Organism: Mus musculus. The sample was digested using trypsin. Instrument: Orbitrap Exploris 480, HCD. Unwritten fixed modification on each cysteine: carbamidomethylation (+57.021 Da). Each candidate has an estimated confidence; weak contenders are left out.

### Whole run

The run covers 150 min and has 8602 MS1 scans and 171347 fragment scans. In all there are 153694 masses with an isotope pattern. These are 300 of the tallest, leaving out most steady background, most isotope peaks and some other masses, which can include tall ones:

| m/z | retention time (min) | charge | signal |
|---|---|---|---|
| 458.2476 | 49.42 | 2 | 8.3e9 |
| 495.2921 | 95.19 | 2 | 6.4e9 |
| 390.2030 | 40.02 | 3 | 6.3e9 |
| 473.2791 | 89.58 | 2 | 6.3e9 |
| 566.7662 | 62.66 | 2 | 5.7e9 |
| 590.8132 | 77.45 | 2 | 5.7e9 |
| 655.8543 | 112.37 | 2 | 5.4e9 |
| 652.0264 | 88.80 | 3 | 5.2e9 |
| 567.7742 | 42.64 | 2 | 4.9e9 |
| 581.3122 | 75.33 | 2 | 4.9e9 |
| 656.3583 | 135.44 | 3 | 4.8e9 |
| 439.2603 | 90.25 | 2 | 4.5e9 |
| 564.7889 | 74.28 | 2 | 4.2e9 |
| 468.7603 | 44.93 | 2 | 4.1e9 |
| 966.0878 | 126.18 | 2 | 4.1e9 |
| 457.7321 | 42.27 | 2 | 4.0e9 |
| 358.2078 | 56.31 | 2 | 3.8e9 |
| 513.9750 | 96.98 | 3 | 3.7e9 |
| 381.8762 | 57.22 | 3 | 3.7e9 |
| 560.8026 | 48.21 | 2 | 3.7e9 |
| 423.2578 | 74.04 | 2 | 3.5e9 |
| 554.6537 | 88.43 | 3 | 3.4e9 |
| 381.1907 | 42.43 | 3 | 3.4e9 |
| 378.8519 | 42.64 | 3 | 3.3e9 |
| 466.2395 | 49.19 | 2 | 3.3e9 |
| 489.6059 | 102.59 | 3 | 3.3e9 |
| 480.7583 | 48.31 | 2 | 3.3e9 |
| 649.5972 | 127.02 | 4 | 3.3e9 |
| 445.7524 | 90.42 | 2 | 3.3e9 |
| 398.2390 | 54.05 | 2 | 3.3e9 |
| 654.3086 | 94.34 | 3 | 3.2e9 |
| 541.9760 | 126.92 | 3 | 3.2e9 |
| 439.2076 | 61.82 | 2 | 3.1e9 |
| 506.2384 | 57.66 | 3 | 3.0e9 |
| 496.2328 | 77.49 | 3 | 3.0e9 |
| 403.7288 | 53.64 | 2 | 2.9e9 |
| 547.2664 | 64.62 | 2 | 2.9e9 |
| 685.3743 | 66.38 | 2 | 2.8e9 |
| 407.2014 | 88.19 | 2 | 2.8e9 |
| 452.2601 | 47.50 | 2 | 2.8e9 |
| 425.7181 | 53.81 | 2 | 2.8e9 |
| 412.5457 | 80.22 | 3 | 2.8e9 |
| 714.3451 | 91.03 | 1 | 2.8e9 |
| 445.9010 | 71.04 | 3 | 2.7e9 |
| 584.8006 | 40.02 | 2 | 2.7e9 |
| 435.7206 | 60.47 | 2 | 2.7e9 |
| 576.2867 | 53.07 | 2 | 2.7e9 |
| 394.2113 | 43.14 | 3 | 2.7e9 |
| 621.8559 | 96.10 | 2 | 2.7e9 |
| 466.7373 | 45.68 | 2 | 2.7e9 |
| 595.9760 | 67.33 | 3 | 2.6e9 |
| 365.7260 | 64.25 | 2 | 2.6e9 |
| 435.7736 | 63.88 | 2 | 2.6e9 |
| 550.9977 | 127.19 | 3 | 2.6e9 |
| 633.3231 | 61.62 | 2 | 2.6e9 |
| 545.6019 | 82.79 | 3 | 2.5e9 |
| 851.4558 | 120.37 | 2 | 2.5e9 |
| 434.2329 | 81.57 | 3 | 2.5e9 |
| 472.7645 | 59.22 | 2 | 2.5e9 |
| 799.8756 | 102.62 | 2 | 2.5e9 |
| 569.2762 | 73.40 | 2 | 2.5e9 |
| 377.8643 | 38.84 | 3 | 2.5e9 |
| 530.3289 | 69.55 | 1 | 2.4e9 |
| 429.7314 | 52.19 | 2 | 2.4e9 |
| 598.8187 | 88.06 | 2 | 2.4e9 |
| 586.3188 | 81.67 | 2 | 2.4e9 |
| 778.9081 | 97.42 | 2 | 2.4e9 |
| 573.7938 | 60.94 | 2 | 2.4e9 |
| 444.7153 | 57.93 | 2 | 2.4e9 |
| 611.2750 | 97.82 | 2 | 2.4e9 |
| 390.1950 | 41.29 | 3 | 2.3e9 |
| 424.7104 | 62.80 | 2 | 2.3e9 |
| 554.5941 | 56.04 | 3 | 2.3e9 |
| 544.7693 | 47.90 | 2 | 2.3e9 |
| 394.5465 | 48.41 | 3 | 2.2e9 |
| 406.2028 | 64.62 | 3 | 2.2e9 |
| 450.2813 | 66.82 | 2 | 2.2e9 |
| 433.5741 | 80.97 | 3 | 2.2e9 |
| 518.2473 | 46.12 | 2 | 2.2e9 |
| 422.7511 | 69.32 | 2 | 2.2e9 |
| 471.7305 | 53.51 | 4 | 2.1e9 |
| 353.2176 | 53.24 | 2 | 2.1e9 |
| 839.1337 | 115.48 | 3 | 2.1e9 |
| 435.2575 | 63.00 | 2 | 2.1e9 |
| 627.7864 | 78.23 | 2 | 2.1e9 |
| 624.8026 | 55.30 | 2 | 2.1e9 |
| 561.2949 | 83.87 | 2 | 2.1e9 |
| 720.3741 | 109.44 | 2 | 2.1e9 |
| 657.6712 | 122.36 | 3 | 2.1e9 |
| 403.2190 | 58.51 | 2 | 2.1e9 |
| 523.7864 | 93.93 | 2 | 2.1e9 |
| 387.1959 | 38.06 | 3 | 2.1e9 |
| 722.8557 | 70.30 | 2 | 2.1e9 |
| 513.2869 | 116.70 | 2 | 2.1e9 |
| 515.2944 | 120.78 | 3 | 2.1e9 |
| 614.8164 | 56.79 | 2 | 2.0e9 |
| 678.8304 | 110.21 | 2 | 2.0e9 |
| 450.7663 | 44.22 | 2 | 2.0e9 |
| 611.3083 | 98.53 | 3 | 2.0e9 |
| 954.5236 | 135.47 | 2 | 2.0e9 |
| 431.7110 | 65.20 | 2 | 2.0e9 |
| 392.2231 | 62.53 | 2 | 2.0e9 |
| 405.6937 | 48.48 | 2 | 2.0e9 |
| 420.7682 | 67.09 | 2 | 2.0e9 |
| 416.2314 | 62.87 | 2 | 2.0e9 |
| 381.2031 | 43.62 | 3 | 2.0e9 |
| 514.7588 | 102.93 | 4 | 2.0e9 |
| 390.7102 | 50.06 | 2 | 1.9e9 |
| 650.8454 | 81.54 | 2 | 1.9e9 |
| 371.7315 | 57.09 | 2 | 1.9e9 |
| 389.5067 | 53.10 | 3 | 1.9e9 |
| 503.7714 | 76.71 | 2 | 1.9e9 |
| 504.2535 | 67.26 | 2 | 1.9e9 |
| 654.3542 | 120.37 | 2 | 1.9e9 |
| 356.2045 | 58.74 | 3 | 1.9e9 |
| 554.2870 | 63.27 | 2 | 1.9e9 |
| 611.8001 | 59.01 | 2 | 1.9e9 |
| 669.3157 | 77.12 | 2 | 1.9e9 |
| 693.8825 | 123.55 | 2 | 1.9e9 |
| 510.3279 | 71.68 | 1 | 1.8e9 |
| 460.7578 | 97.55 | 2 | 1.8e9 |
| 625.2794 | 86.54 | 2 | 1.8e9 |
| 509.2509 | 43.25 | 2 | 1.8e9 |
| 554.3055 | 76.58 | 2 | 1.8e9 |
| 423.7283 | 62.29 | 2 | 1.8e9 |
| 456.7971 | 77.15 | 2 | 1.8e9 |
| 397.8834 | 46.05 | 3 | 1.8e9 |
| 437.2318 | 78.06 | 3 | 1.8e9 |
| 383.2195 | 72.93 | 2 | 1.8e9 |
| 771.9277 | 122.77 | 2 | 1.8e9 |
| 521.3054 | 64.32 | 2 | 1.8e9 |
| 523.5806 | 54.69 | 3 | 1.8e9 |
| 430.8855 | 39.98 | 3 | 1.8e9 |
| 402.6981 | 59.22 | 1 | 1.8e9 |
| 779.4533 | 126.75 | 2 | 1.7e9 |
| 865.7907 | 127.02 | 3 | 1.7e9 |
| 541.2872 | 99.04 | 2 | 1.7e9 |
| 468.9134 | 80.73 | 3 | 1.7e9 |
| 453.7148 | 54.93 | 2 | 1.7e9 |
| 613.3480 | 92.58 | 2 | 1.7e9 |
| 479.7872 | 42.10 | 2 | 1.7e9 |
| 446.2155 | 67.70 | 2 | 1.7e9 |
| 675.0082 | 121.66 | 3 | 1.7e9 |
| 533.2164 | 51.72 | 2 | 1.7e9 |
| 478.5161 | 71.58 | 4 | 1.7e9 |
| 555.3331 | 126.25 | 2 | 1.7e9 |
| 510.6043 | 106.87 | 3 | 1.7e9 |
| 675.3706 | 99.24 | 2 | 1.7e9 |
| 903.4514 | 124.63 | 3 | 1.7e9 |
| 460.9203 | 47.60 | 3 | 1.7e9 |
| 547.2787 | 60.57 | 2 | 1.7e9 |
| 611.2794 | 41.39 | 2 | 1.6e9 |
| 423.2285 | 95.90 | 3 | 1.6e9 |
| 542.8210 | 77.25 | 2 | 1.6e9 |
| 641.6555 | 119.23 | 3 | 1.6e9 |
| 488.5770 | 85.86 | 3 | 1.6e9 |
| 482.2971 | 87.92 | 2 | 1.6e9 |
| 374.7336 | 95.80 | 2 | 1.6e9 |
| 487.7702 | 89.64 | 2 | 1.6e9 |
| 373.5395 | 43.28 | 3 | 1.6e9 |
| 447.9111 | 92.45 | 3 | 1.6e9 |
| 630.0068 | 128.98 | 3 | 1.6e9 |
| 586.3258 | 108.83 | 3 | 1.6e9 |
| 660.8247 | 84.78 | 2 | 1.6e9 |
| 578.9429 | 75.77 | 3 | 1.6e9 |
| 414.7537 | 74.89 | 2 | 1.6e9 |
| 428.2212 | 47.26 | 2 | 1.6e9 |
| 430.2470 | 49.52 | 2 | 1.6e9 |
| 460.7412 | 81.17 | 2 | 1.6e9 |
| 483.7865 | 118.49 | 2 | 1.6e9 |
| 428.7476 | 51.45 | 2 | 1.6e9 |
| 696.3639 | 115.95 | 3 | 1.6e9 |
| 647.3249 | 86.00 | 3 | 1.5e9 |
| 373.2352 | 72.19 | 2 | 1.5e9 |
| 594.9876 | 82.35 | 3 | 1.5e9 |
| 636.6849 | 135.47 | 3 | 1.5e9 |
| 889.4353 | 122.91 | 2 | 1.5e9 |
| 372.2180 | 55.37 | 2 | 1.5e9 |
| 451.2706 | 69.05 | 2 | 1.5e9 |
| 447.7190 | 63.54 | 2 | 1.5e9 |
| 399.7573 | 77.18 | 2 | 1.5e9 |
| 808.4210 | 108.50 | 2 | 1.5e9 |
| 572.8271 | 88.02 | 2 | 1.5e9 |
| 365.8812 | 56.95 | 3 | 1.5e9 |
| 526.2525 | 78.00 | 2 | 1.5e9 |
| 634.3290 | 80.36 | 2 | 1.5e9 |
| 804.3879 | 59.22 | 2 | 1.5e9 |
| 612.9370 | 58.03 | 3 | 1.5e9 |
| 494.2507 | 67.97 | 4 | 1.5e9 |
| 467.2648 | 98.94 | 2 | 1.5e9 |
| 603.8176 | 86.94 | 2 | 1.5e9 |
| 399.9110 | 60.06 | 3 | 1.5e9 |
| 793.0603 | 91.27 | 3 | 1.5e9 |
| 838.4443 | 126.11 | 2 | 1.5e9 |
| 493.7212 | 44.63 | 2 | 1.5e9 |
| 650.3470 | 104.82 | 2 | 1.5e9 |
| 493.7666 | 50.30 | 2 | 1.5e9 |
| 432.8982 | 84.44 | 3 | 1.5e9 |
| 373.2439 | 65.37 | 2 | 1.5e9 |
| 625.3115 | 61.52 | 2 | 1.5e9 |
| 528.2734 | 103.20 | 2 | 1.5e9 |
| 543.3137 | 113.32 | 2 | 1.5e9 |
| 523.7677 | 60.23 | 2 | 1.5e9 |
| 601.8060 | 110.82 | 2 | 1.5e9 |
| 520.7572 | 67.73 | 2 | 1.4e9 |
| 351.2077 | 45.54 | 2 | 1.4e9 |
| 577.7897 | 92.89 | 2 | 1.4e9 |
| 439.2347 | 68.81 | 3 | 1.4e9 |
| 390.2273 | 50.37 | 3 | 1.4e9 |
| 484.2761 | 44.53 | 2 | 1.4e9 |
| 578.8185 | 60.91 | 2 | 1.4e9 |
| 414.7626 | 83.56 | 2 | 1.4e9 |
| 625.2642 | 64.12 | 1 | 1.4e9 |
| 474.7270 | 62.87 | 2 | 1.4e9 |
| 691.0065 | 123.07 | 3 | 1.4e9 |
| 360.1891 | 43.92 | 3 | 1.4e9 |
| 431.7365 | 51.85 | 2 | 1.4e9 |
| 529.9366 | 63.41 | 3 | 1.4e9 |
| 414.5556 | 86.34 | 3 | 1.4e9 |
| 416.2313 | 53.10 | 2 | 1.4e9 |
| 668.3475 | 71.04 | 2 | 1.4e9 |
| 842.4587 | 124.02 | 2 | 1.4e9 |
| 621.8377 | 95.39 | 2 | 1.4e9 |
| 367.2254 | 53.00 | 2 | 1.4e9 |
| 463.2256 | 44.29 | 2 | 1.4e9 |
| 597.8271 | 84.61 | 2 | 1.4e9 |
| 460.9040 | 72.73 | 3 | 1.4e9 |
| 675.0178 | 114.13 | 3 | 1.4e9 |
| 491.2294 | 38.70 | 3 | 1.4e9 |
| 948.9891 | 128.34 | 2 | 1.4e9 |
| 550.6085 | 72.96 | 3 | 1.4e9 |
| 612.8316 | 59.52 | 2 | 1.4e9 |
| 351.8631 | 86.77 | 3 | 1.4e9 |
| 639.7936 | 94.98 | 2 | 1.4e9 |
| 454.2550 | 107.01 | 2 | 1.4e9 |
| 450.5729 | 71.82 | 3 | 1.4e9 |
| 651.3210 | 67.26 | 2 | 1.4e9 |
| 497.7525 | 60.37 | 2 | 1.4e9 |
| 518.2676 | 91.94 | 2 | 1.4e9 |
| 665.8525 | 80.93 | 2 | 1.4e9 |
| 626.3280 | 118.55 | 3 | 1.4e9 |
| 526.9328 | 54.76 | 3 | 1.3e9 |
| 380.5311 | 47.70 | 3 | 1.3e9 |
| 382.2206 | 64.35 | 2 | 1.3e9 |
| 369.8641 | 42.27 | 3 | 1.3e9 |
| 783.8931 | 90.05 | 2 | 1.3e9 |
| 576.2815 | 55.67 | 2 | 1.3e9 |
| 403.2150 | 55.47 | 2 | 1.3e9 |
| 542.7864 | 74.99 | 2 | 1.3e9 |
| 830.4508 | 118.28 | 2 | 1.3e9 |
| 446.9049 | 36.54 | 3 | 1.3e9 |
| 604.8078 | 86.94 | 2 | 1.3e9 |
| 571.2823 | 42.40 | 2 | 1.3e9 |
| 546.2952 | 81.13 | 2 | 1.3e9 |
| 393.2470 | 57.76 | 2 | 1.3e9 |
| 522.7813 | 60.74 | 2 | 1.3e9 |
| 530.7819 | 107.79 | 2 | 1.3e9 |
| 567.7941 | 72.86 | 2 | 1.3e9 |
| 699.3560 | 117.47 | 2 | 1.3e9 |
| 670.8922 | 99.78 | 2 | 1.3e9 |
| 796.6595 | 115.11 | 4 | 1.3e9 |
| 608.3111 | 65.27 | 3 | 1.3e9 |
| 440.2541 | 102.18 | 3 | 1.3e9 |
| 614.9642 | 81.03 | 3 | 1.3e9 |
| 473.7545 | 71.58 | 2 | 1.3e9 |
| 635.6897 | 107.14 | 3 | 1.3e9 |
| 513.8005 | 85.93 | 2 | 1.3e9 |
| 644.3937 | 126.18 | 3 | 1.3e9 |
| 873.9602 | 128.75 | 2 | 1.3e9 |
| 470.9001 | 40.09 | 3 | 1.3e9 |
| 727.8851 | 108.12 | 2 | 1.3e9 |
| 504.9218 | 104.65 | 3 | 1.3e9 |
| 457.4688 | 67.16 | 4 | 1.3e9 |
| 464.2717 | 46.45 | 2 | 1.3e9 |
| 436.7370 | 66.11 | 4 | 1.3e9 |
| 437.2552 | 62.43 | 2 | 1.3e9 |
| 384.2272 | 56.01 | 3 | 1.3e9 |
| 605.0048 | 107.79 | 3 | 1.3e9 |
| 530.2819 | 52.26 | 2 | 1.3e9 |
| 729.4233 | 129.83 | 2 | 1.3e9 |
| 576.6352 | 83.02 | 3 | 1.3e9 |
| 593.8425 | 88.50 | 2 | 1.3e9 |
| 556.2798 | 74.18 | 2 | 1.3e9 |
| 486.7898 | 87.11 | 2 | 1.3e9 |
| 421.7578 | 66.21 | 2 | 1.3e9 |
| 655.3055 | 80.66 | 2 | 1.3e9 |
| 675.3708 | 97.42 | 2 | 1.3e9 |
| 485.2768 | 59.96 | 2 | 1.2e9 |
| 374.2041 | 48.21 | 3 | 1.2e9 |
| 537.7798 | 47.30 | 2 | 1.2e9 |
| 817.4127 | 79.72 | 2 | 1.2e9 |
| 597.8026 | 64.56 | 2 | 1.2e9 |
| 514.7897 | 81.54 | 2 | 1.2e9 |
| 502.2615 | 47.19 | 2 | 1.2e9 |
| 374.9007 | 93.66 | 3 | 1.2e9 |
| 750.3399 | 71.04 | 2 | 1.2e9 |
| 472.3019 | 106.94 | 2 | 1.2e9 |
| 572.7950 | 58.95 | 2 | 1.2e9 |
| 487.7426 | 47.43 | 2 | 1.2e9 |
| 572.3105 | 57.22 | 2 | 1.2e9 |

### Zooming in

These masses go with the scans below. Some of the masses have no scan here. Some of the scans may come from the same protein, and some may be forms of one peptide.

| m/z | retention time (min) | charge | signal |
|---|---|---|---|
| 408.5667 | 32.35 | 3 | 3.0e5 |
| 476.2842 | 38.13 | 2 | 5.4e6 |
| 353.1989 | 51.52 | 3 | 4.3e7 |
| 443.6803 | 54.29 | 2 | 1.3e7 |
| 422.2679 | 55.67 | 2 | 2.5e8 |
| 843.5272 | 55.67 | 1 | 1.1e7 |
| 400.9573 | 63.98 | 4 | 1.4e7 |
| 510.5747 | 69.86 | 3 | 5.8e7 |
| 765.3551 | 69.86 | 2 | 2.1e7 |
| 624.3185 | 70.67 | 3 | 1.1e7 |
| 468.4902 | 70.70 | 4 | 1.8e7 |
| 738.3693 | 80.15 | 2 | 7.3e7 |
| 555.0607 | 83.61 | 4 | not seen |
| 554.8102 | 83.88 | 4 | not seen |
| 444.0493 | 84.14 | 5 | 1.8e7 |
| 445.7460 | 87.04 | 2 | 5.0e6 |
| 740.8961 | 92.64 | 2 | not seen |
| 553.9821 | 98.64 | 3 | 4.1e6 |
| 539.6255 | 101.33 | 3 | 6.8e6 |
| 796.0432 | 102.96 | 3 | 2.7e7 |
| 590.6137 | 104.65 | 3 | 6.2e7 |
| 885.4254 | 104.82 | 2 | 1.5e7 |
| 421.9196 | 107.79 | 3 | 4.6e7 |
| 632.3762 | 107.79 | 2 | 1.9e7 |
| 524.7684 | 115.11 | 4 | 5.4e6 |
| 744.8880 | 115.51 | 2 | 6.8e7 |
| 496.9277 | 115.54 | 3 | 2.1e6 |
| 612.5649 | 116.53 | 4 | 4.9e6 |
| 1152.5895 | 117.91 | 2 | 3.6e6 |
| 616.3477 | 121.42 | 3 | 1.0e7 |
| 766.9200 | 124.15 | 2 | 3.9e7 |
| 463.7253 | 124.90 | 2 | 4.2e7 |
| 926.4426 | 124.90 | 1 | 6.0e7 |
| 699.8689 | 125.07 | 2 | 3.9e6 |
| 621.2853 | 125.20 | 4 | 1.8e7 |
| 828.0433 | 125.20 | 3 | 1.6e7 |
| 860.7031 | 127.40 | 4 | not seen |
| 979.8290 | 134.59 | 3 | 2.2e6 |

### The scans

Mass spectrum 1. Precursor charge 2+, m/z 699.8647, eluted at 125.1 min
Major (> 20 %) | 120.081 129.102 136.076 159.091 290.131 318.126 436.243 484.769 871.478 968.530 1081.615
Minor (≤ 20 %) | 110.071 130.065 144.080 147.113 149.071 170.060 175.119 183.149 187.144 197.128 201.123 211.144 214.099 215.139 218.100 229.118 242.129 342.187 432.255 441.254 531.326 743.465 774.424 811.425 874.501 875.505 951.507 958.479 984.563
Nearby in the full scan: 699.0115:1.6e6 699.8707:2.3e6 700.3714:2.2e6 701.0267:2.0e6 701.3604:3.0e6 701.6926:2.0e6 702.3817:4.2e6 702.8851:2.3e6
What each peak is: imm(W) (159.09); y1 (175.12); LP-CO internal (183.15); SL internal (201.12); LP internal (211.14); a2 (290.13); b2 (318.13); MLP internal (342.19); y4 (432.26); y8 2+ (436.24); y9 2+ (484.77); y5 (531.33); y7 (774.42); y8 (871.48); y9-NH3 (951.51); y9 (968.53); y10 (1081.62)
Candidate: WMLPPGWVSLGR
Assignment confidence: fairly high, 90%
Alternative assignments: none

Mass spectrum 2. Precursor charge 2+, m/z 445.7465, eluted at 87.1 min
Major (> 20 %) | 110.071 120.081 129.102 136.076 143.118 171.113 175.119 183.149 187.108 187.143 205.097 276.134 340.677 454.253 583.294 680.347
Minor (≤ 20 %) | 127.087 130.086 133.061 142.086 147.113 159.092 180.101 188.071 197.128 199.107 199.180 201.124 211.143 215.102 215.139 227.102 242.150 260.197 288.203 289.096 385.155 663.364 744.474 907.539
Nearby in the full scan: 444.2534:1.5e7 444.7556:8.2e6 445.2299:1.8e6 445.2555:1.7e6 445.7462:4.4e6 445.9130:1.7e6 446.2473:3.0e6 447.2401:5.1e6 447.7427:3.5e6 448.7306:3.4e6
What each peak is: imm(H) (110.07); y1 (175.12); a2 (183.15); b2 (211.14); y6 2+ (340.68); y4 (454.25); y5 (583.29); y6 (680.35)
Candidate: PLPEAHAR
Assignment confidence: high, 98%
Alternative assignments: none

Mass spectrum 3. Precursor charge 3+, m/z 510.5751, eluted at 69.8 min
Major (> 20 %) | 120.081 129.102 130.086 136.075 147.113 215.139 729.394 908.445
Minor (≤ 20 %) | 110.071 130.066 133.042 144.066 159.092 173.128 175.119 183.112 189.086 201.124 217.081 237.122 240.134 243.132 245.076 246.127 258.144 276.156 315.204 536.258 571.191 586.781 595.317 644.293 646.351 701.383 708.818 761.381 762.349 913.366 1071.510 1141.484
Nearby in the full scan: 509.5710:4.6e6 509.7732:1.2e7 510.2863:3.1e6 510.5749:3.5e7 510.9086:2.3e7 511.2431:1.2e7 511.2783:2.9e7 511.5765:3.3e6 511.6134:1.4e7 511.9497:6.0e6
What each peak is: imm(F) (120.08); y1-H2O (129.10); y2-NH3 2+ (130.07); y1-NH3 (130.09); imm(Y) (136.08); y1 (147.11); DT-CO internal (189.09); a2 (215.14); DT internal (217.08); b2 (243.13); ED internal (245.08); y2-H2O (258.14); y2 (276.16); y8 2+ (536.26); y9 2+ (586.78); y10 2+ (644.29); y5 (646.35); y11 2+ (708.82); y6 (761.38); y7 (908.45); y8 (1071.51)
Candidate: LEDTYFDRDVEK
Assignment confidence: high, 99%
Alternative assignments: none

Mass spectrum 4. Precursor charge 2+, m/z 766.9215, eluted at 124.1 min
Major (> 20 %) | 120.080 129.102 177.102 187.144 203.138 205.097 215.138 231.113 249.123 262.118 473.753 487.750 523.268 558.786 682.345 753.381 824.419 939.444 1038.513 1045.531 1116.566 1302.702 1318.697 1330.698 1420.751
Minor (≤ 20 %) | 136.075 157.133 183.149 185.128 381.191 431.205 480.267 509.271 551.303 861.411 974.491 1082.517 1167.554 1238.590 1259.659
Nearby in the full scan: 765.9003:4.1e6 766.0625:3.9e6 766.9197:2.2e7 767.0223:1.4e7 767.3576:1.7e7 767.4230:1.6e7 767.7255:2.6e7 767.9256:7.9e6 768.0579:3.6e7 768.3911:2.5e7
What each peak is: imm(Y) (136.08); y2-H2O (185.13); a2 (187.14); y2 (203.14); b2 (215.14); b11 (1259.66); a12 (1302.70); y12 (1318.70); b12 (1330.70)
Candidate: LTPTEVRDYLAAIA
Assignment confidence: low, 60%
Alternative assignments: something else, low, 40%

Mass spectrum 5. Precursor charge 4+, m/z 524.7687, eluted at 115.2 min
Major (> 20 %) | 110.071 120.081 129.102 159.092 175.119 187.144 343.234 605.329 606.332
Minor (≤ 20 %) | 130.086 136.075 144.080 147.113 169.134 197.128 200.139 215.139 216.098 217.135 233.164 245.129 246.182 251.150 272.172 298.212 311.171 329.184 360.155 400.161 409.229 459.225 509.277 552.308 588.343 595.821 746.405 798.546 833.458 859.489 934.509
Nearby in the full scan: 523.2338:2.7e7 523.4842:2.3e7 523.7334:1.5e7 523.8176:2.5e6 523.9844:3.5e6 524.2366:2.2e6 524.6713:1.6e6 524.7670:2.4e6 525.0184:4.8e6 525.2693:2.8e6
What each peak is: imm(H) (110.07); imm(F) (120.08); imm(Y) (136.08); imm(W) (159.09); y1 (175.12); b3 (216.10); PF-CO internal (217.14); PF internal (245.13); LH internal (251.15); y2 (272.17); b4-H2O (311.17); b4 (329.18); y3 (409.23); y9 2+ (552.31); y10 2+ (595.82); y6 (746.41); y7 (859.49)
Candidate: AGSLYWPMSPFLSLHHPR
Assignment confidence: high, 99%
Alternative assignments: none

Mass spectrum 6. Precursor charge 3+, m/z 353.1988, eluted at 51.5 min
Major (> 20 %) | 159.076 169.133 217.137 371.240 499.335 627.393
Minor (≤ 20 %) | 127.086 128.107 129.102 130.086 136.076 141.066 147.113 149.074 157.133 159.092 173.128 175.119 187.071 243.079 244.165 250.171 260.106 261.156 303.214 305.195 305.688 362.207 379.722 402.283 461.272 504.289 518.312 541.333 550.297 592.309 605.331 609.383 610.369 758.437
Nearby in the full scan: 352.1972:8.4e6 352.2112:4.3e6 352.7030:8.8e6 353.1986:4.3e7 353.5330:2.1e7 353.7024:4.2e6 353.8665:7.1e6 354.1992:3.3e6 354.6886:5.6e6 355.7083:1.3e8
What each peak is: y1-H2O (129.10); y1-NH3 (130.09); y1 (147.11); a2 (159.08); b2 (187.07); y4 2+ (250.17); MQ internal (260.11); y2 (303.21); y5-NH3 2+ (305.69); y6 2+ (379.72); y3 (402.28); y4 (499.34); y5-NH3 (610.37); y5 (627.39); y6 (758.44)
Candidate: DALMQPVRK
Assignment confidence: high, 99%
Alternative assignments: none

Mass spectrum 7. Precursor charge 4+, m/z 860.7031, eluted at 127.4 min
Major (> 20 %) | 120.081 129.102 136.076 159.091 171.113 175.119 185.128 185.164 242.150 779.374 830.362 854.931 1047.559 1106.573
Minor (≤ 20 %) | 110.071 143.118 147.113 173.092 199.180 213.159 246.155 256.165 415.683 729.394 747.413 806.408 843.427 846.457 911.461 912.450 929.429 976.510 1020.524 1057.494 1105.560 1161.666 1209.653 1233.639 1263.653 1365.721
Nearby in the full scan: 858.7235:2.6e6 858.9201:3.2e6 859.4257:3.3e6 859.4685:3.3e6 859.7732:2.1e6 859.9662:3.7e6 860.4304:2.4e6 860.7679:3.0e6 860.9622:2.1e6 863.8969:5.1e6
What each peak is: imm(H) (110.07); imm(F) (120.08); imm(Y) (136.08); y1 (175.12); b2 (185.13); b3 (256.17); y14 2+ (806.41); y15 2+ (854.93); y16 2+ (911.46); b10 (1047.56); b12 (1233.64)
Candidate: IAAFFAESLPSVSGQIIPPAGYFSQVAEHIHR
Assignment confidence: fairly high, 90%
Alternative assignments: none

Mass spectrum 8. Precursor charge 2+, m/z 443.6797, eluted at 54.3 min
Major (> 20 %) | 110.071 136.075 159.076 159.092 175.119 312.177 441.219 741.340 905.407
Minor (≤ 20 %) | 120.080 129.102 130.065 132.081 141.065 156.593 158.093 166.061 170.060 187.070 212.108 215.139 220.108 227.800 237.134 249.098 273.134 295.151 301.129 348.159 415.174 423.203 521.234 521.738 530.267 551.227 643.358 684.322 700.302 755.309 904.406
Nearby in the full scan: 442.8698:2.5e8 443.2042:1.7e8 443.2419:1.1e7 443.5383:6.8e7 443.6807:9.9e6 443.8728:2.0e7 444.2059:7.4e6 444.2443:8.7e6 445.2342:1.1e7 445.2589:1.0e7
What each peak is: imm(F) (120.08); y1-NH3 (158.09); y1 (175.12); y4 (551.23); y6 (755.31)
Candidate: MGFCTDR
Assignment confidence: fairly high, 90%
Alternative assignments: none
Probable second peptide in the scan: DAVHYGGWEHR, charge 3, m/z 442.87; its peaks: b2 (187.07); y2 (312.18); y3 (441.22); y5 (684.32); b7 (700.30); y6 (741.34); y7 (904.41)

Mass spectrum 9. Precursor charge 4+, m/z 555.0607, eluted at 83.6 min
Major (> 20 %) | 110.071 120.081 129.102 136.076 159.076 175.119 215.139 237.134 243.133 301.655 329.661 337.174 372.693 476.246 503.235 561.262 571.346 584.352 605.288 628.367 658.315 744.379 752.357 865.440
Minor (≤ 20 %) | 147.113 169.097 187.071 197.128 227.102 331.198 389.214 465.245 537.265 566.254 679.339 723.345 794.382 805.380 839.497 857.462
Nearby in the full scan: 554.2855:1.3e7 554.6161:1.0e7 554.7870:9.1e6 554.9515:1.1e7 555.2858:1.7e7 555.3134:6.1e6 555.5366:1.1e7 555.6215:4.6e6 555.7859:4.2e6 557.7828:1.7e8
What each peak is: imm(H) (110.07); y1 (175.12); a2 (215.14); b2 (243.13); b5 (566.25); y10 2+ (571.35); y5 (584.35); b6 (679.34)
Candidate: LEGHELPADLPPHLIPPSKR selected as M+1
Assignment confidence: fairly high, 85%
Alternative assignments: something else, very low, 15%

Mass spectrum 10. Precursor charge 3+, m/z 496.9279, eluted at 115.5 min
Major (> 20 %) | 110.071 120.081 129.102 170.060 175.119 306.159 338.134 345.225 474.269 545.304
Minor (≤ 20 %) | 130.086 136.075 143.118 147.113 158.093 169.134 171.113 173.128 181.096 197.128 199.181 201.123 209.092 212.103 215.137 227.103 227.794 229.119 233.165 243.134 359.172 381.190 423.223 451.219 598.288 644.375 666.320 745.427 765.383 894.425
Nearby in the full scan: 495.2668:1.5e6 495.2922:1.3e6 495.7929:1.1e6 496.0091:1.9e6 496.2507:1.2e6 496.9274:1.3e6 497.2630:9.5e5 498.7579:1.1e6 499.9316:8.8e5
What each peak is: imm(F) (120.08); VA-CO internal (143.12); y1-NH3 (158.09); VA internal (171.11); TV-CO internal (173.13); y1 (175.12); TV internal (201.12); b2-H2O (209.09); b2 (227.10); EL internal (243.13); b3-H2O (338.13); y3 (345.23); b4-H2O (451.22); y4 (474.27); y5 (545.30); b5-H2O (598.29); y6 (644.38); y7 (745.43)
Candidate: EPELFQTVAEGLR
Assignment confidence: high, 99%
Alternative assignments: none

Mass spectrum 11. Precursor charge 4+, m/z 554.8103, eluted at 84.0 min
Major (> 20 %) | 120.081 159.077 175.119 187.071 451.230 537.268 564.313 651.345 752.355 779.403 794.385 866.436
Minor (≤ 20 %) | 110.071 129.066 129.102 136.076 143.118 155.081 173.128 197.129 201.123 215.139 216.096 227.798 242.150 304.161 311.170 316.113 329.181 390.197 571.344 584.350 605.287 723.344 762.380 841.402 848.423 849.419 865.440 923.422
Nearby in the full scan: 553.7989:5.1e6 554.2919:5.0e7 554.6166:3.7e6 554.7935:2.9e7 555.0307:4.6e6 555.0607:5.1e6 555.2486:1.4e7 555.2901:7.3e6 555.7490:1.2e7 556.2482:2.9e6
What each peak is: imm(H) (110.07); y1 (175.12); a2 (215.14); y10 2+ (571.34); y5 (584.35)
Candidate: LEGHELPADLPPHLIPPSKR
Assignment confidence: low, 60%
Alternative assignments: something else, low, 40%
Probable second peptide in the scan: AGLSQSLFER, charge 2, m/z 554.29; its peaks: b2 (129.07); b3 (242.15); y2 (304.16); b4 (329.18); y3 (451.23); y4 (564.31); y5 (651.35); y6 (779.40); y7 (866.44)

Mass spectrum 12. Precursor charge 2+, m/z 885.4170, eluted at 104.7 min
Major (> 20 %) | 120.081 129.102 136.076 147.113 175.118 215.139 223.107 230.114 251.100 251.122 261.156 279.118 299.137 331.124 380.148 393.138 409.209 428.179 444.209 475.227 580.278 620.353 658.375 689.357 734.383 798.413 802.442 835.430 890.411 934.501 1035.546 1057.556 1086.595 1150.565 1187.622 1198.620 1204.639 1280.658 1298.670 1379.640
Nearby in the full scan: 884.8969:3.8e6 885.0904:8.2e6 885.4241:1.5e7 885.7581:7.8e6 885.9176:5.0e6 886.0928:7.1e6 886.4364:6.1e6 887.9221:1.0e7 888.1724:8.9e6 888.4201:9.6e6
What each peak is: imm(F) (120.08); y1-H2O (129.10); y1 (147.11); a2 (251.12); b2 (279.12)
Candidate: MFLNDFLNDQNRDK
Assignment confidence: low, 60%
Alternative assignments: something else, low, 40%

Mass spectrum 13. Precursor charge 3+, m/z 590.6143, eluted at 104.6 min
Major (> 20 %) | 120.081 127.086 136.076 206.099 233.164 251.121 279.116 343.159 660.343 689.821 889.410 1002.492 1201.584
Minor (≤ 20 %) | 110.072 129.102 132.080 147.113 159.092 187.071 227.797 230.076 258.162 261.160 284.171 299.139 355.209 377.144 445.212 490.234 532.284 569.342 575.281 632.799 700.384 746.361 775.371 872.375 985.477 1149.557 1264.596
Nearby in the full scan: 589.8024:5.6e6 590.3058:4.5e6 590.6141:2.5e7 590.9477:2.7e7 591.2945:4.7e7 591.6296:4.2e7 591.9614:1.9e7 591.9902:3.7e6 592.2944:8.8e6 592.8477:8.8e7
What each peak is: imm(F) (120.08); y1-H2O (129.10); y1 (147.11); ND internal (230.08); FL-CO internal (233.16); a2 (251.12); FL internal (261.16); b2 (279.12); LND internal (343.16); NDF internal (377.14); y7 2+ (445.21); y4 (532.28); y9 2+ (575.28); y10 2+ (632.80); y5 (660.34); y11 2+ (689.82); y12 2+ (746.36); y6 (775.37); y7-NH3 (872.38); y7 (889.41); y8-NH3 (985.48); y8 (1002.49); y9 (1149.56); y10 (1264.60)
Candidate: MFLNDFLNDQNRDK
Assignment confidence: high, 99%
Alternative assignments: none

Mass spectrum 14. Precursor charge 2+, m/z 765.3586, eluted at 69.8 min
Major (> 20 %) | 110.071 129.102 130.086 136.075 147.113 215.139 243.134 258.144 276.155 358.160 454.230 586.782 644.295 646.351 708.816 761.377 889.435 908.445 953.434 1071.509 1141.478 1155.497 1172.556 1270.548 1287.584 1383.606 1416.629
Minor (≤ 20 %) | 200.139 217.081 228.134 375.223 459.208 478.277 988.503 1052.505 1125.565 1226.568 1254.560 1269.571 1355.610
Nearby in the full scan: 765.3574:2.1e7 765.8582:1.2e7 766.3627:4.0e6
The same neutral mass as scan 3, in a different charge state and at about the same time. Shared peaks include that scan's y2, y5, y6, y7, y8, y9 2+, y10 2+ and y11 2+.
What each peak is: y1-H2O (129.10); y1-NH3 (130.09); imm(Y) (136.08); y1 (147.11); a2 (215.14); DT internal (217.08); b2 (243.13); y2-H2O (258.14); y2 (276.16); b3 (358.16); y3 (375.22); b4 (459.21); y9 2+ (586.78); y10 2+ (644.30); y5 (646.35); y11 2+ (708.82); y6 (761.38); y7 (908.45); y8 (1071.51); b9 (1155.50); y9 (1172.56); a10 (1226.57); b10 (1254.56); y10-H2O (1269.57); y10-NH3 (1270.55); y10 (1287.58); a11 (1355.61); b11 (1383.61); y11 (1416.63)
Candidate: LEDTYFDRDVEK
Assignment confidence: high, 99%
Alternative assignments: none

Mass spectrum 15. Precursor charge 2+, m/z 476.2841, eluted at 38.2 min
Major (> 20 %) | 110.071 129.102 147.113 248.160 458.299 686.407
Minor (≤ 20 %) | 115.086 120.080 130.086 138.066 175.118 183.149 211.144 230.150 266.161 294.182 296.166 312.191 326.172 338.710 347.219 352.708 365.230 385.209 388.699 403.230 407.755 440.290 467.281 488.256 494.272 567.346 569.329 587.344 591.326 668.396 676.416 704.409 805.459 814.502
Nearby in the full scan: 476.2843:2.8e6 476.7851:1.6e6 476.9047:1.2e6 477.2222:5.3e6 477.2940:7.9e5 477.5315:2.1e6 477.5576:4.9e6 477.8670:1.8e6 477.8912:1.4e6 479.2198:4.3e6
What each peak is: imm(H) (110.07); y1-H2O (129.10); y1-NH3 (130.09); y1 (147.11); PI-CO internal (183.15); PI internal (211.14); y2-H2O (230.15); y2 (248.16); b2 (266.16); PIT-H2O internal (294.18); b5 2+ (296.17); PIT internal (312.19); VEP internal (326.17); b3-H2O (347.22); b6 2+ (352.71); b3 (365.23); b7 2+ (403.23); y7 2+ (407.76); y4-H2O (440.29); y4 (458.30); p-H2O 2+ (467.28); b4 (494.27); y5-H2O (569.33); y5 (587.34); b5 (591.33); y6-H2O (668.40); a6 (676.42); y6 (686.41); b6 (704.41); b7 (805.46); y7 (814.50)
Candidate: HKVEPITK
Assignment confidence: high, 99%
Alternative assignments: none

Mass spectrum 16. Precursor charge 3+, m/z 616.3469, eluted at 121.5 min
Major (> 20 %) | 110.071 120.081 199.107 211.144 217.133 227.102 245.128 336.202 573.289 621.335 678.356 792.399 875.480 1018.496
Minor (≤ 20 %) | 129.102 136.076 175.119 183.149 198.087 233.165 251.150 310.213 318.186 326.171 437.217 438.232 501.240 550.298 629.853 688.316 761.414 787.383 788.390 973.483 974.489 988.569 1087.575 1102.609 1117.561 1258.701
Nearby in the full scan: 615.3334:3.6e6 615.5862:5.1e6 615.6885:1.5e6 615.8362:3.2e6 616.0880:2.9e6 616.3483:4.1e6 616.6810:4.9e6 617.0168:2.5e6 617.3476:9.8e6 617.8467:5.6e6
What each peak is: imm(F) (120.08); y1 (175.12); b3-H2O (198.09); y11-NH3 2+ (621.34); y11 2+ (629.85); y6 (761.41); y9 (1102.61); y11 (1258.70)
Candidate: GTGLFIGVDLIKDETLR
Assignment confidence: fairly high, 90%
Alternative assignments: none

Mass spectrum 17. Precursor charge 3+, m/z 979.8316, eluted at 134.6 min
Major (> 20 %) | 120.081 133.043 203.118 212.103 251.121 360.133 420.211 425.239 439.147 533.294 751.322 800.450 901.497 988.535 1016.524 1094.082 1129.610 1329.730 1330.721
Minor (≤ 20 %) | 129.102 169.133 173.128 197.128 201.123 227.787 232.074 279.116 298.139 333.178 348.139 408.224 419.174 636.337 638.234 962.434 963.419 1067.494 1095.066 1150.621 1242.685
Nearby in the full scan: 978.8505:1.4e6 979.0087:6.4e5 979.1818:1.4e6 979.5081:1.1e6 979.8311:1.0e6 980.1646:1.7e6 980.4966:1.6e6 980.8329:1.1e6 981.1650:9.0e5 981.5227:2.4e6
What each peak is: imm(F) (120.08); y1-H2O (129.10); imm(C(cam)) (133.04); PV-CO internal (169.13); SI-CO internal (173.13); PV internal (197.13); SI internal (201.12); PN internal (212.10); CA internal (232.07); a2 (251.12); b2 (279.12); y3 (333.18); CAQ internal (360.13); PNPV internal (408.22); y4 (420.21); b3 (439.15); y5 (533.29); b5 (638.23); b6 (751.32); y8 (800.45); y9 (901.50); b8 (962.43); y19 2+ (988.54); y10 (1016.52); y21 2+ (1094.08); y11 (1129.61); y22 2+ (1150.62); y12 (1242.69); y13 (1329.73)
Candidate: FMCAQLPNPVLDSISIIDTPGILSGEK, carrying a sodium ion in place of a proton (+21.982 Da) at an undetermined site
Assignment confidence: fairly high, 90%
Alternative assignments: none

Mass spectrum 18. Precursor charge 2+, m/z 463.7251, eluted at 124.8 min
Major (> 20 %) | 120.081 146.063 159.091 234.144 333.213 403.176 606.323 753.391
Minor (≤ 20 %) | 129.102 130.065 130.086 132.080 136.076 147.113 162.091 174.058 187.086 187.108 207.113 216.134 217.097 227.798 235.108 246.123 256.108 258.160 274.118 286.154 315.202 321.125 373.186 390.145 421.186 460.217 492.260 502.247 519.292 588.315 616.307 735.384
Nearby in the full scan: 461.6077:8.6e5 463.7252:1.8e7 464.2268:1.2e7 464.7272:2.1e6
What each peak is: imm(F) (120.08); y1-H2O (129.10); y1-NH3 (130.09); a1 (146.06); y1 (147.11); imm(W) (159.09); b1 (174.06); VS internal (187.11); FS-CO internal (207.11); y2-H2O (216.13); FS-H2O internal (217.10); y2 (234.14); FS internal (235.11); SW-CO internal (246.12); SW-H2O internal (256.11); WV-CO internal (258.16); SW internal (274.12); WV internal (286.15); y3-H2O (315.20); b2 (321.13); y3 (333.21); SWV internal (373.19); b3-H2O (390.15); FSW-H2O internal (403.18); FSW internal (421.19); SWVS internal (460.22); y4 (519.29); y5-H2O (588.32); y5 (606.32); y6-H2O (735.38); y6 (753.39)
Candidate: (ac)-MFSWVSK
Assignment confidence: high, 99%
Alternative assignments: none

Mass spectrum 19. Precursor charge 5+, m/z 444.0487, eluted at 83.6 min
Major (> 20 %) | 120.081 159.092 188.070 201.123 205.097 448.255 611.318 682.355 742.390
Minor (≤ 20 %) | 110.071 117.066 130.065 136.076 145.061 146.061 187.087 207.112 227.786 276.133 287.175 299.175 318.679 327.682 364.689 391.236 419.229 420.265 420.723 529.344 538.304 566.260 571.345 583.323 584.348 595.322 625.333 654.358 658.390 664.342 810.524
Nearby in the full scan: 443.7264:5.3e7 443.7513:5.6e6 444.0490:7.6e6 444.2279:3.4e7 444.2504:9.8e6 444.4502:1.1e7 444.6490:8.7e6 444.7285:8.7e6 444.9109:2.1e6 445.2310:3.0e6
What each peak is: imm(H) (110.07); b5 (566.26); y10 2+ (571.35); y5 (584.35); y7 (810.52)
Candidate: LEGHELPADLPPHLIPPSKR
Assignment confidence: low, 60%
Alternative assignments: something else, low, 40%

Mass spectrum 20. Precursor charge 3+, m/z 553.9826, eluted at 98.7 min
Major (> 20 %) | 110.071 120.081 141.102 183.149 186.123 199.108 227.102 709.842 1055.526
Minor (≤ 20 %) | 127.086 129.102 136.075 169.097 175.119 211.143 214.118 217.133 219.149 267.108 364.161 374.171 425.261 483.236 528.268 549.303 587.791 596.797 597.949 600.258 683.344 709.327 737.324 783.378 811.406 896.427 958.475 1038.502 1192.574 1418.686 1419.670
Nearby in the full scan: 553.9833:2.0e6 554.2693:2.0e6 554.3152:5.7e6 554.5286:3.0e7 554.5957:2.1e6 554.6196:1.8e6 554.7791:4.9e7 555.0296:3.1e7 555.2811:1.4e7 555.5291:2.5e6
What each peak is: y1-H2O (129.10); imm(Y) (136.08); y2-H2O (186.12)
Candidate: LKENYILLSIDGPGK
Assignment confidence: low, 60%
Alternative assignments: something else, low, 40%
Probable second peptide in the scan: NVPLPEFPEHPFQEEHLR, charge 4, m/z 554.53; its peaks: y1 (175.12); b2 (214.12); y3 (425.26); y5 (683.34); y6 (811.41); y7 (958.48); y8 (1055.53); y11 (1418.69)

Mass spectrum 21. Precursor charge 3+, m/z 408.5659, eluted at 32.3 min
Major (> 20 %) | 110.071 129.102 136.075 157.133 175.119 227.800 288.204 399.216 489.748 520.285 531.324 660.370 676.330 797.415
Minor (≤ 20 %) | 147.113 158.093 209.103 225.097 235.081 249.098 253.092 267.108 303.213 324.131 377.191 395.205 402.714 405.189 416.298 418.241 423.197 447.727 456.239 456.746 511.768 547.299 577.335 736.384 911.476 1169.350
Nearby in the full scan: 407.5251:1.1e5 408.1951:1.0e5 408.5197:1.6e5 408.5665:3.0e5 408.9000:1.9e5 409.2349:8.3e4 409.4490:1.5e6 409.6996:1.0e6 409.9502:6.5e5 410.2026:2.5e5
What each peak is: imm(H) (110.07); a2 (157.13); y1-NH3 (158.09); y1 (175.12); y2 (288.20); y6 2+ (399.22); y3 (416.30); y7-NH3 2+ (447.73); y7 2+ (456.24); y8-NH3 2+ (511.77); y8 2+ (520.29); y4 (531.32); b5-NH3 (547.30); y5 (660.37); y6 (797.42); y7 (911.48)
Candidate: ALKNHEDKIR
Assignment confidence: high, 99%
Alternative assignments: none
Probable second peptide in the scan: EHGVYASSKEEKDR, charge 4, m/z 409.45; its peaks: b2 (267.11); b3 (324.13); y3 (418.24); b4 (423.20); y5 (676.33)

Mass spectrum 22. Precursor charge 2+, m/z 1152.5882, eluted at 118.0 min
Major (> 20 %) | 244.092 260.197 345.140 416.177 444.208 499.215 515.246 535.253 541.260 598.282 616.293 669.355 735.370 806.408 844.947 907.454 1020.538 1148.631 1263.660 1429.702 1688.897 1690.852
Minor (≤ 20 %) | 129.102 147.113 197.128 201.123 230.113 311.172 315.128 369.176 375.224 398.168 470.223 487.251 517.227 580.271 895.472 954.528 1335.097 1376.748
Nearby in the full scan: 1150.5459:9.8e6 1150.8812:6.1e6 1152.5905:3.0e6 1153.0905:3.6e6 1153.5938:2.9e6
What each peak is: y1-H2O (129.10); y1 (147.11); b2 (201.12); TQ internal (230.11); QD internal (244.09); y2 (260.20); b3-H2O (311.17); QDA internal (315.13); TQD internal (345.14); y3 (375.22); TQDA internal (416.18); b4 (444.21); a5 (487.25); b5 (515.25); y4 (535.25); PGSALD internal (541.26); b6-H2O (598.28); b6 (616.29); y6 (735.37); y7 (806.41); y16 2+ (844.95); y17 2+ (895.47); y8 (907.45); y9 (1020.54); y10 (1148.63); y11 (1263.66); y12 (1376.75); y16 (1688.90)
Candidate: VTQDATPGSALDKITASLCDLK
Assignment confidence: high, 99%
Alternative assignments: none

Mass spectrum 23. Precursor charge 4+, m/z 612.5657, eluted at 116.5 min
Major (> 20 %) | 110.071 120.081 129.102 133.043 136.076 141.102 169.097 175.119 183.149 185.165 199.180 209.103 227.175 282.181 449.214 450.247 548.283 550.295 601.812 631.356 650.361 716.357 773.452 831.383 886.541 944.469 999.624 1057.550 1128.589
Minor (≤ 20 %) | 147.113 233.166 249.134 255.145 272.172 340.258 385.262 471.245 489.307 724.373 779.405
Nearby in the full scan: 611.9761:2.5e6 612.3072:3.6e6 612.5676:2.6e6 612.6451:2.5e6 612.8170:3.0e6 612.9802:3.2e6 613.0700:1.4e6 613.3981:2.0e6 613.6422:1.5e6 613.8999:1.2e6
What each peak is: imm(H) (110.07); imm(F) (120.08); imm(C(cam)) (133.04); imm(Y) (136.08); y1 (175.12); b2 (209.10); y2-NH3 (255.15); y2 (272.17); b11 2+ (601.81); y5 (631.36)
Candidate: HAMFLPSAHPIPFCPIPVYPR
Assignment confidence: fairly high, 90%
Alternative assignments: none

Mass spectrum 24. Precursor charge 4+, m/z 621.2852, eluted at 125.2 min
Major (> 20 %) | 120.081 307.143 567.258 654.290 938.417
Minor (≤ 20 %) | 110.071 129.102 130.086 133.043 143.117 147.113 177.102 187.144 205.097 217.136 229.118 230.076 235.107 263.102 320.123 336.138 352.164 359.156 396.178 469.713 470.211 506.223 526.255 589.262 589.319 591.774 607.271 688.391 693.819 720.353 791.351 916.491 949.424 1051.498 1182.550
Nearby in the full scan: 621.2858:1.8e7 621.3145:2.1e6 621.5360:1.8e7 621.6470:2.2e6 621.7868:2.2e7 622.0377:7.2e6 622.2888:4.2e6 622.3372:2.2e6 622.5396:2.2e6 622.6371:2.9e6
What each peak is: imm(H) (110.07); imm(F) (120.08); y1-H2O (129.10); y1-NH3 (130.09); imm(C(cam)) (133.04); y1 (147.11); FG-CO internal (177.10); FG internal (205.10); ND internal (230.08); DF-CO internal (235.11); DF internal (263.10); y2 (307.14); DFG internal (320.12); GFM internal (336.14); b6-NH3 2+ (352.16); b3 (359.16); y6 2+ (396.18); y7 2+ (469.71); y3 (470.21); b4 (506.22); y8 2+ (526.26); y4 (567.26); b5-H2O (589.26); y9 2+ (591.77); b5 (607.27); y5 (654.29); y11 2+ (693.82); b6 (720.35); y6 (791.35); y7 (938.42); b8 (949.42); y8 (1051.50); y9 (1182.55)
Candidate: DKDFTLNDFGFMIFHSPYCK
Assignment confidence: high, 99%
Alternative assignments: none

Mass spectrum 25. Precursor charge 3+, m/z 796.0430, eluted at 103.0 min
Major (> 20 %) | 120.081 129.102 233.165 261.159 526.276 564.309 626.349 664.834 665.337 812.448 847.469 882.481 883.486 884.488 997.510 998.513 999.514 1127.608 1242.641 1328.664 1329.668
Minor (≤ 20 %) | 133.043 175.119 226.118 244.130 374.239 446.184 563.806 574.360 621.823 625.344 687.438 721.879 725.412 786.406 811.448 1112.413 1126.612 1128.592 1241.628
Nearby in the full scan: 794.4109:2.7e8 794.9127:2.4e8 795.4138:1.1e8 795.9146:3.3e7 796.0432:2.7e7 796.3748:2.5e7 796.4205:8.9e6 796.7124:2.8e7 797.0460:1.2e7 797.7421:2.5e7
What each peak is: imm(F) (120.08); y1-H2O (129.10); imm(C(cam)) (133.04); y3 (374.24); y5 (574.36); y6 (687.44); y7 (847.47); b9 (1112.41)
Candidate: MGFCTDREDINSLCLTVVQK
Assignment confidence: fairly high, 90%
Alternative assignments: none

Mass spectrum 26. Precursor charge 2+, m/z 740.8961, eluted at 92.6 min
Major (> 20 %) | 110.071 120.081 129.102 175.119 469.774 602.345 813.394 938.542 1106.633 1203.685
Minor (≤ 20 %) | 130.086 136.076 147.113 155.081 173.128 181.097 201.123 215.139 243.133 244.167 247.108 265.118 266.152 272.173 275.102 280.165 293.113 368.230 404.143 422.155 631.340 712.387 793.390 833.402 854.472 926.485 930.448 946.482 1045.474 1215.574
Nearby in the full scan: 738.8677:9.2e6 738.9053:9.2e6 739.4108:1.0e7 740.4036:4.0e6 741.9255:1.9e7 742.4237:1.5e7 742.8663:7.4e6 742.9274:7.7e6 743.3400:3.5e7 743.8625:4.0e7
What each peak is: imm(H) (110.07); imm(F) (120.08); y1 (175.12); y7 (813.39); y8 (926.49)
Candidate: QAELLLPGAEFHR
Assignment confidence: medium, 70%
Alternative assignments: something else, very low, 30%
Probable second peptide in the scan: EYELLSDELNQK, charge 2, m/z 740.86; its peaks: y1 (147.11); b2 (293.11); b3 (422.16); y5 (631.34); y7 (833.40); y8 (946.48)

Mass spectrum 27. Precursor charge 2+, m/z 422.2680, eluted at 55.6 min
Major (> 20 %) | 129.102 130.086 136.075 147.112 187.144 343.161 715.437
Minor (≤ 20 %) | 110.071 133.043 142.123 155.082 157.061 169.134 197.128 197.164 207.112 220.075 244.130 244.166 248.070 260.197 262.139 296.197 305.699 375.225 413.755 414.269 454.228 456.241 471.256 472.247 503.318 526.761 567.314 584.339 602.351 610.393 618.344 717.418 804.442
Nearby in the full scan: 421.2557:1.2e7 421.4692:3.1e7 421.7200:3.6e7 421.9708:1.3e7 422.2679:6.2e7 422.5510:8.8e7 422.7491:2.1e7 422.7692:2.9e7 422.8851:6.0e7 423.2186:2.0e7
What each peak is: y1-H2O (129.10); y1-NH3 (130.09); y1 (147.11); y2 (260.20); LND internal (343.16); p-NH3 2+ (413.76); b4-NH3 (454.23); b4 (471.26); b5-NH3 (567.31); b5 (584.34); y5 (602.35); y6 (715.44)
Candidate: KLNDLIK
Assignment confidence: high, 99%
Alternative assignments: none

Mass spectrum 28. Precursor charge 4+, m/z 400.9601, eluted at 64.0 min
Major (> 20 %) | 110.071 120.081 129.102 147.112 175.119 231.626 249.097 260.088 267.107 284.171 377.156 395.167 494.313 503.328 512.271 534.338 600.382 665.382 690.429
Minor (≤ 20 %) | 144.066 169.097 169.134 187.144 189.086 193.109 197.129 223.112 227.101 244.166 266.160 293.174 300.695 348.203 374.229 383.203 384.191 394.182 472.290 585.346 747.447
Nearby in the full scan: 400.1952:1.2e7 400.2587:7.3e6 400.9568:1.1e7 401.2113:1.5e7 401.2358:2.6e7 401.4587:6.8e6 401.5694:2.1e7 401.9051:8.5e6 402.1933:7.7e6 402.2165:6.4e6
What each peak is: imm(H) (110.07); imm(F) (120.08); y1-H2O (129.10); y1 (147.11); b2-H2O (249.10); SGD internal (260.09); b2 (267.11); y5 2+ (300.70); y6 2+ (374.23); b3-H2O (377.16); b3 (395.17); y4 (503.33); y5 (600.38); y6 (747.45)
Candidate: EHQISSGDFPSLRK
Assignment confidence: fairly high, 90%
Alternative assignments: none

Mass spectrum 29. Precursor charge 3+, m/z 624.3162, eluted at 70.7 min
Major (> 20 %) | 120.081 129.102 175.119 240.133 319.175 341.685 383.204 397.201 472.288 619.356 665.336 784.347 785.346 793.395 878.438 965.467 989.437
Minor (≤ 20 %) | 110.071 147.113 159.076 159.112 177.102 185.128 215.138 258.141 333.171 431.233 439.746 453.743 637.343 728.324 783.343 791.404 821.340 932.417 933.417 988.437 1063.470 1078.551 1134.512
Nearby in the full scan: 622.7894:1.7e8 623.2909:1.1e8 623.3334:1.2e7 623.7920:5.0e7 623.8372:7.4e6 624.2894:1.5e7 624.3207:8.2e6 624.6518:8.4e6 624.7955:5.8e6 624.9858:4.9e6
What each peak is: imm(H) (110.07); imm(F) (120.08); y1 (175.12); a2 (215.14); b5 2+ (333.17); b6 2+ (397.20); b7 2+ (453.74); y4 (472.29); y5 (619.36); a5 (637.34); b5 (665.34); y7 (791.40); b6 (793.40); y8 (878.44); y9 (965.47); y10 (1078.55)
Candidate: IEREHQISSGDFPSLR
Assignment confidence: high, 99%
Alternative assignments: none

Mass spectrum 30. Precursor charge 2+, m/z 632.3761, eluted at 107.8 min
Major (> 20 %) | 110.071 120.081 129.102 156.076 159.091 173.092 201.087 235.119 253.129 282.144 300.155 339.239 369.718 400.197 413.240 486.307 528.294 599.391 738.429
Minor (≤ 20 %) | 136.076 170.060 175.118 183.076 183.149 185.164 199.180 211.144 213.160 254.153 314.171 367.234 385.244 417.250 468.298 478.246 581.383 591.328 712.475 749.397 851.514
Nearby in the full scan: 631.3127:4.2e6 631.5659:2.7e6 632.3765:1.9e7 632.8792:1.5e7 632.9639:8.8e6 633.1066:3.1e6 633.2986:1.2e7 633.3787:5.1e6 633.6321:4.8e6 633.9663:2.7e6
What each peak is: imm(H) (110.07); imm(F) (120.08); y1 (156.08); a2 (173.09); b2-H2O (183.08); LP-CO internal (183.15); VI-CO internal (185.16); b2 (201.09); LP internal (211.14); VI internal (213.16); y2-H2O (235.12); y2 (253.13); b3-H2O (282.14); b3 (300.16); PIK internal (339.24); y6 2+ (369.72); a4 (385.24); y3 (400.20); b4 (413.24); PIKF internal (486.31); y4 (528.29); y6 (738.43); y7 (851.51)
Candidate: EAVILPIKFPH
Assignment confidence: high, 99%
Alternative assignments: none

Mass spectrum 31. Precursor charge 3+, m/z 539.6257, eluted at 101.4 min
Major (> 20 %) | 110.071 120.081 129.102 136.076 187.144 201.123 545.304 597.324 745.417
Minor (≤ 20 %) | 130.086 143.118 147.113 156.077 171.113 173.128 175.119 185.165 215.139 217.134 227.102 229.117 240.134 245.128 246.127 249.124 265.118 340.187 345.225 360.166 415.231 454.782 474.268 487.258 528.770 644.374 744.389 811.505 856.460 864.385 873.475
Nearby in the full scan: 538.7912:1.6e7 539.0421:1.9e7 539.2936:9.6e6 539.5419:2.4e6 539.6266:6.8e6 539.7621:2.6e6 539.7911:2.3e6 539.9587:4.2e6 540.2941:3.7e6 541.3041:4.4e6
Compared with scan 10, this peptide measures about 128.09 Da heavier. Recurring here: that scan's y1, y3, y4, y5, y6 and y7.
What each peak is: imm(F) (120.08); VA-CO internal (143.12); VA internal (171.11); TV-CO internal (173.13); y1 (175.12); TV internal (201.12); EP internal (227.10); b2-H2O (240.13); PEL internal (340.19); y3 (345.23); y4 (474.27); b8 2+ (487.26); y5 (545.30); b5 (597.32); y6 (644.37); b6 (744.39); y7 (745.42); y8-NH3 (856.46); y8 (873.48)
Candidate: KEPELFQTVAEGLR
Assignment confidence: high, 99%
Alternative assignments: none

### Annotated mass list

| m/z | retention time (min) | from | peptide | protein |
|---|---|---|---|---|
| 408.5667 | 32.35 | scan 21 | ALKNHEDKIR | Ehd1 |
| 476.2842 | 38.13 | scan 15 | HKVEPITK | Psma2 |
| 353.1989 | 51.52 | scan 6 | DALMQPVRK | Vps4b |
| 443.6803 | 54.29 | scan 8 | MGFCTDR | Hmgcs1 |
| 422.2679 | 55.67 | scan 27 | KLNDLIK | Ehd1 (or a close relative) |
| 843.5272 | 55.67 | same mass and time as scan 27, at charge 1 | KLNDLIK | Ehd1 (or a close relative) |
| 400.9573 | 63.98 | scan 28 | EHQISSGDFPSLRK | Ehd1 |
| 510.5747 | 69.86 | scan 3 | LEDTYFDRDVEK | Hmgcs1 |
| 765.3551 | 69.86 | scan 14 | LEDTYFDRDVEK | Hmgcs1 |
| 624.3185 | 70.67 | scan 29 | IEREHQISSGDFPSLR | Ehd1 |
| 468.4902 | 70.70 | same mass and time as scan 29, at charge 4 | IEREHQISSGDFPSLR | Ehd1 |
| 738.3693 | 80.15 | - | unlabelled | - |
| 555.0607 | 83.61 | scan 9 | LEGHELPADLPPHLIPPSKR selected as M+1 | Ehd1 |
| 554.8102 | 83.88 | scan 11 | LEGHELPADLPPHLIPPSKR (uncertain) | Ehd1, if the peptide is right |
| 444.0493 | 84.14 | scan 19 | LEGHELPADLPPHLIPPSKR (uncertain) | Ehd1, if the peptide is right |
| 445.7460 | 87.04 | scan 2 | PLPEAHAR | Vps4b |
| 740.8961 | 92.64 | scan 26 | QAELLLPGAEFHR (uncertain) | Tpp1, if the peptide is right |
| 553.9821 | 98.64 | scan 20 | LKENYILLSIDGPGK (uncertain) | Phykpl, if the peptide is right |
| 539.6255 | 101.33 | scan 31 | KEPELFQTVAEGLR | Ehd1 |
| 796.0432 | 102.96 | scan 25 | MGFCTDREDINSLCLTVVQK | Hmgcs1 |
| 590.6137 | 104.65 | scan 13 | MFLNDFLNDQNRDK | Hmgcs1 |
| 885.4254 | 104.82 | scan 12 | MFLNDFLNDQNRDK (uncertain) | Hmgcs1, if the peptide is right |
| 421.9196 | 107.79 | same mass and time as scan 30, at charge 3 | EAVILPIKFPH | Vps4b (or a close relative) |
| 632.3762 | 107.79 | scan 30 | EAVILPIKFPH | Vps4b (or a close relative) |
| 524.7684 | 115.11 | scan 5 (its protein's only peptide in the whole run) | AGSLYWPMSPFLSLHHPR | Foxg1 (rests on one peptide) |
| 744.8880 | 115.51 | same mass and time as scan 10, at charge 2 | EPELFQTVAEGLR | Ehd1 |
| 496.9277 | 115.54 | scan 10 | EPELFQTVAEGLR | Ehd1 |
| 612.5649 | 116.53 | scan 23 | HAMFLPSAHPIPFCPIPVYPR | Fbxo7 |
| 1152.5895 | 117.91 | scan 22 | VTQDATPGSALDKITASLCDLK | Hmgcs1 |
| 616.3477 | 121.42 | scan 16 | GTGLFIGVDLIKDETLR | Phykpl |
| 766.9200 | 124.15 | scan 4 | LTPTEVRDYLAAIA (uncertain) | Psma2, if the peptide is right |
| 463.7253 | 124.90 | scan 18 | (ac)-MFSWVSK | Ehd1 |
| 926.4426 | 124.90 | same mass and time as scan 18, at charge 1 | (ac)-MFSWVSK | Ehd1 |
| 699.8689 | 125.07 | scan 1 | WMLPPGWVSLGR | Tpp1 |
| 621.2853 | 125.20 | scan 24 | DKDFTLNDFGFMIFHSPYCK | Hmgcs1 |
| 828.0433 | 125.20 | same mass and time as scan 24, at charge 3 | DKDFTLNDFGFMIFHSPYCK | Hmgcs1 |
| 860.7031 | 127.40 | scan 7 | IAAFFAESLPSVSGQIIPPAGYFSQVAEHIHR | Phykpl |
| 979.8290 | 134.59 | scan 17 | FMCAQLPNPVLDSISIIDTPGILSGEK with a sodium ion in place of a proton (+21.982 Da) (unlocalised) | Ehd1 |

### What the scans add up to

- Scans 2, 6 and 30: 3 peptides of Vacuolar protein sorting-associated protein 4B (Vps4b, P46467). These scans cover residues 148-158, 299-306 and 347-355 of its 444 residues. 1 of the peptides could also come from a close relative.
- Scans 3, 8, 13, 14, 22, 24 and 25: 6 peptides of Hydroxymethylglutaryl-CoA synthase, cytoplasmic (Hmgcs1, Q8JZK9). These scans cover residues 56-75, 250-269, 278-291, 306-317 and 388-409 of its 520 residues. Scan 12 may belong here too.
- Scans 7 and 16: 2 peptides of 5-phosphohydroxy-L-lysine phospho-lyase (Phykpl, Q8R1K4). These scans cover residues 207-238 and 362-378 of its 467 residues. Scan 20 may belong here too.
- Scans 9, 10, 17, 18, 21, 27, 28, 29 and 31: 9 peptides of EH domain-containing protein 1 (Ehd1, Q9WVK4). These scans cover residues 1-7, 13-26, 136-162, 206-215, 293-299, 342-358 and 512-531 of its 534 residues. 1 of the peptides could also come from a close relative. Scans 11 and 19 may belong here too.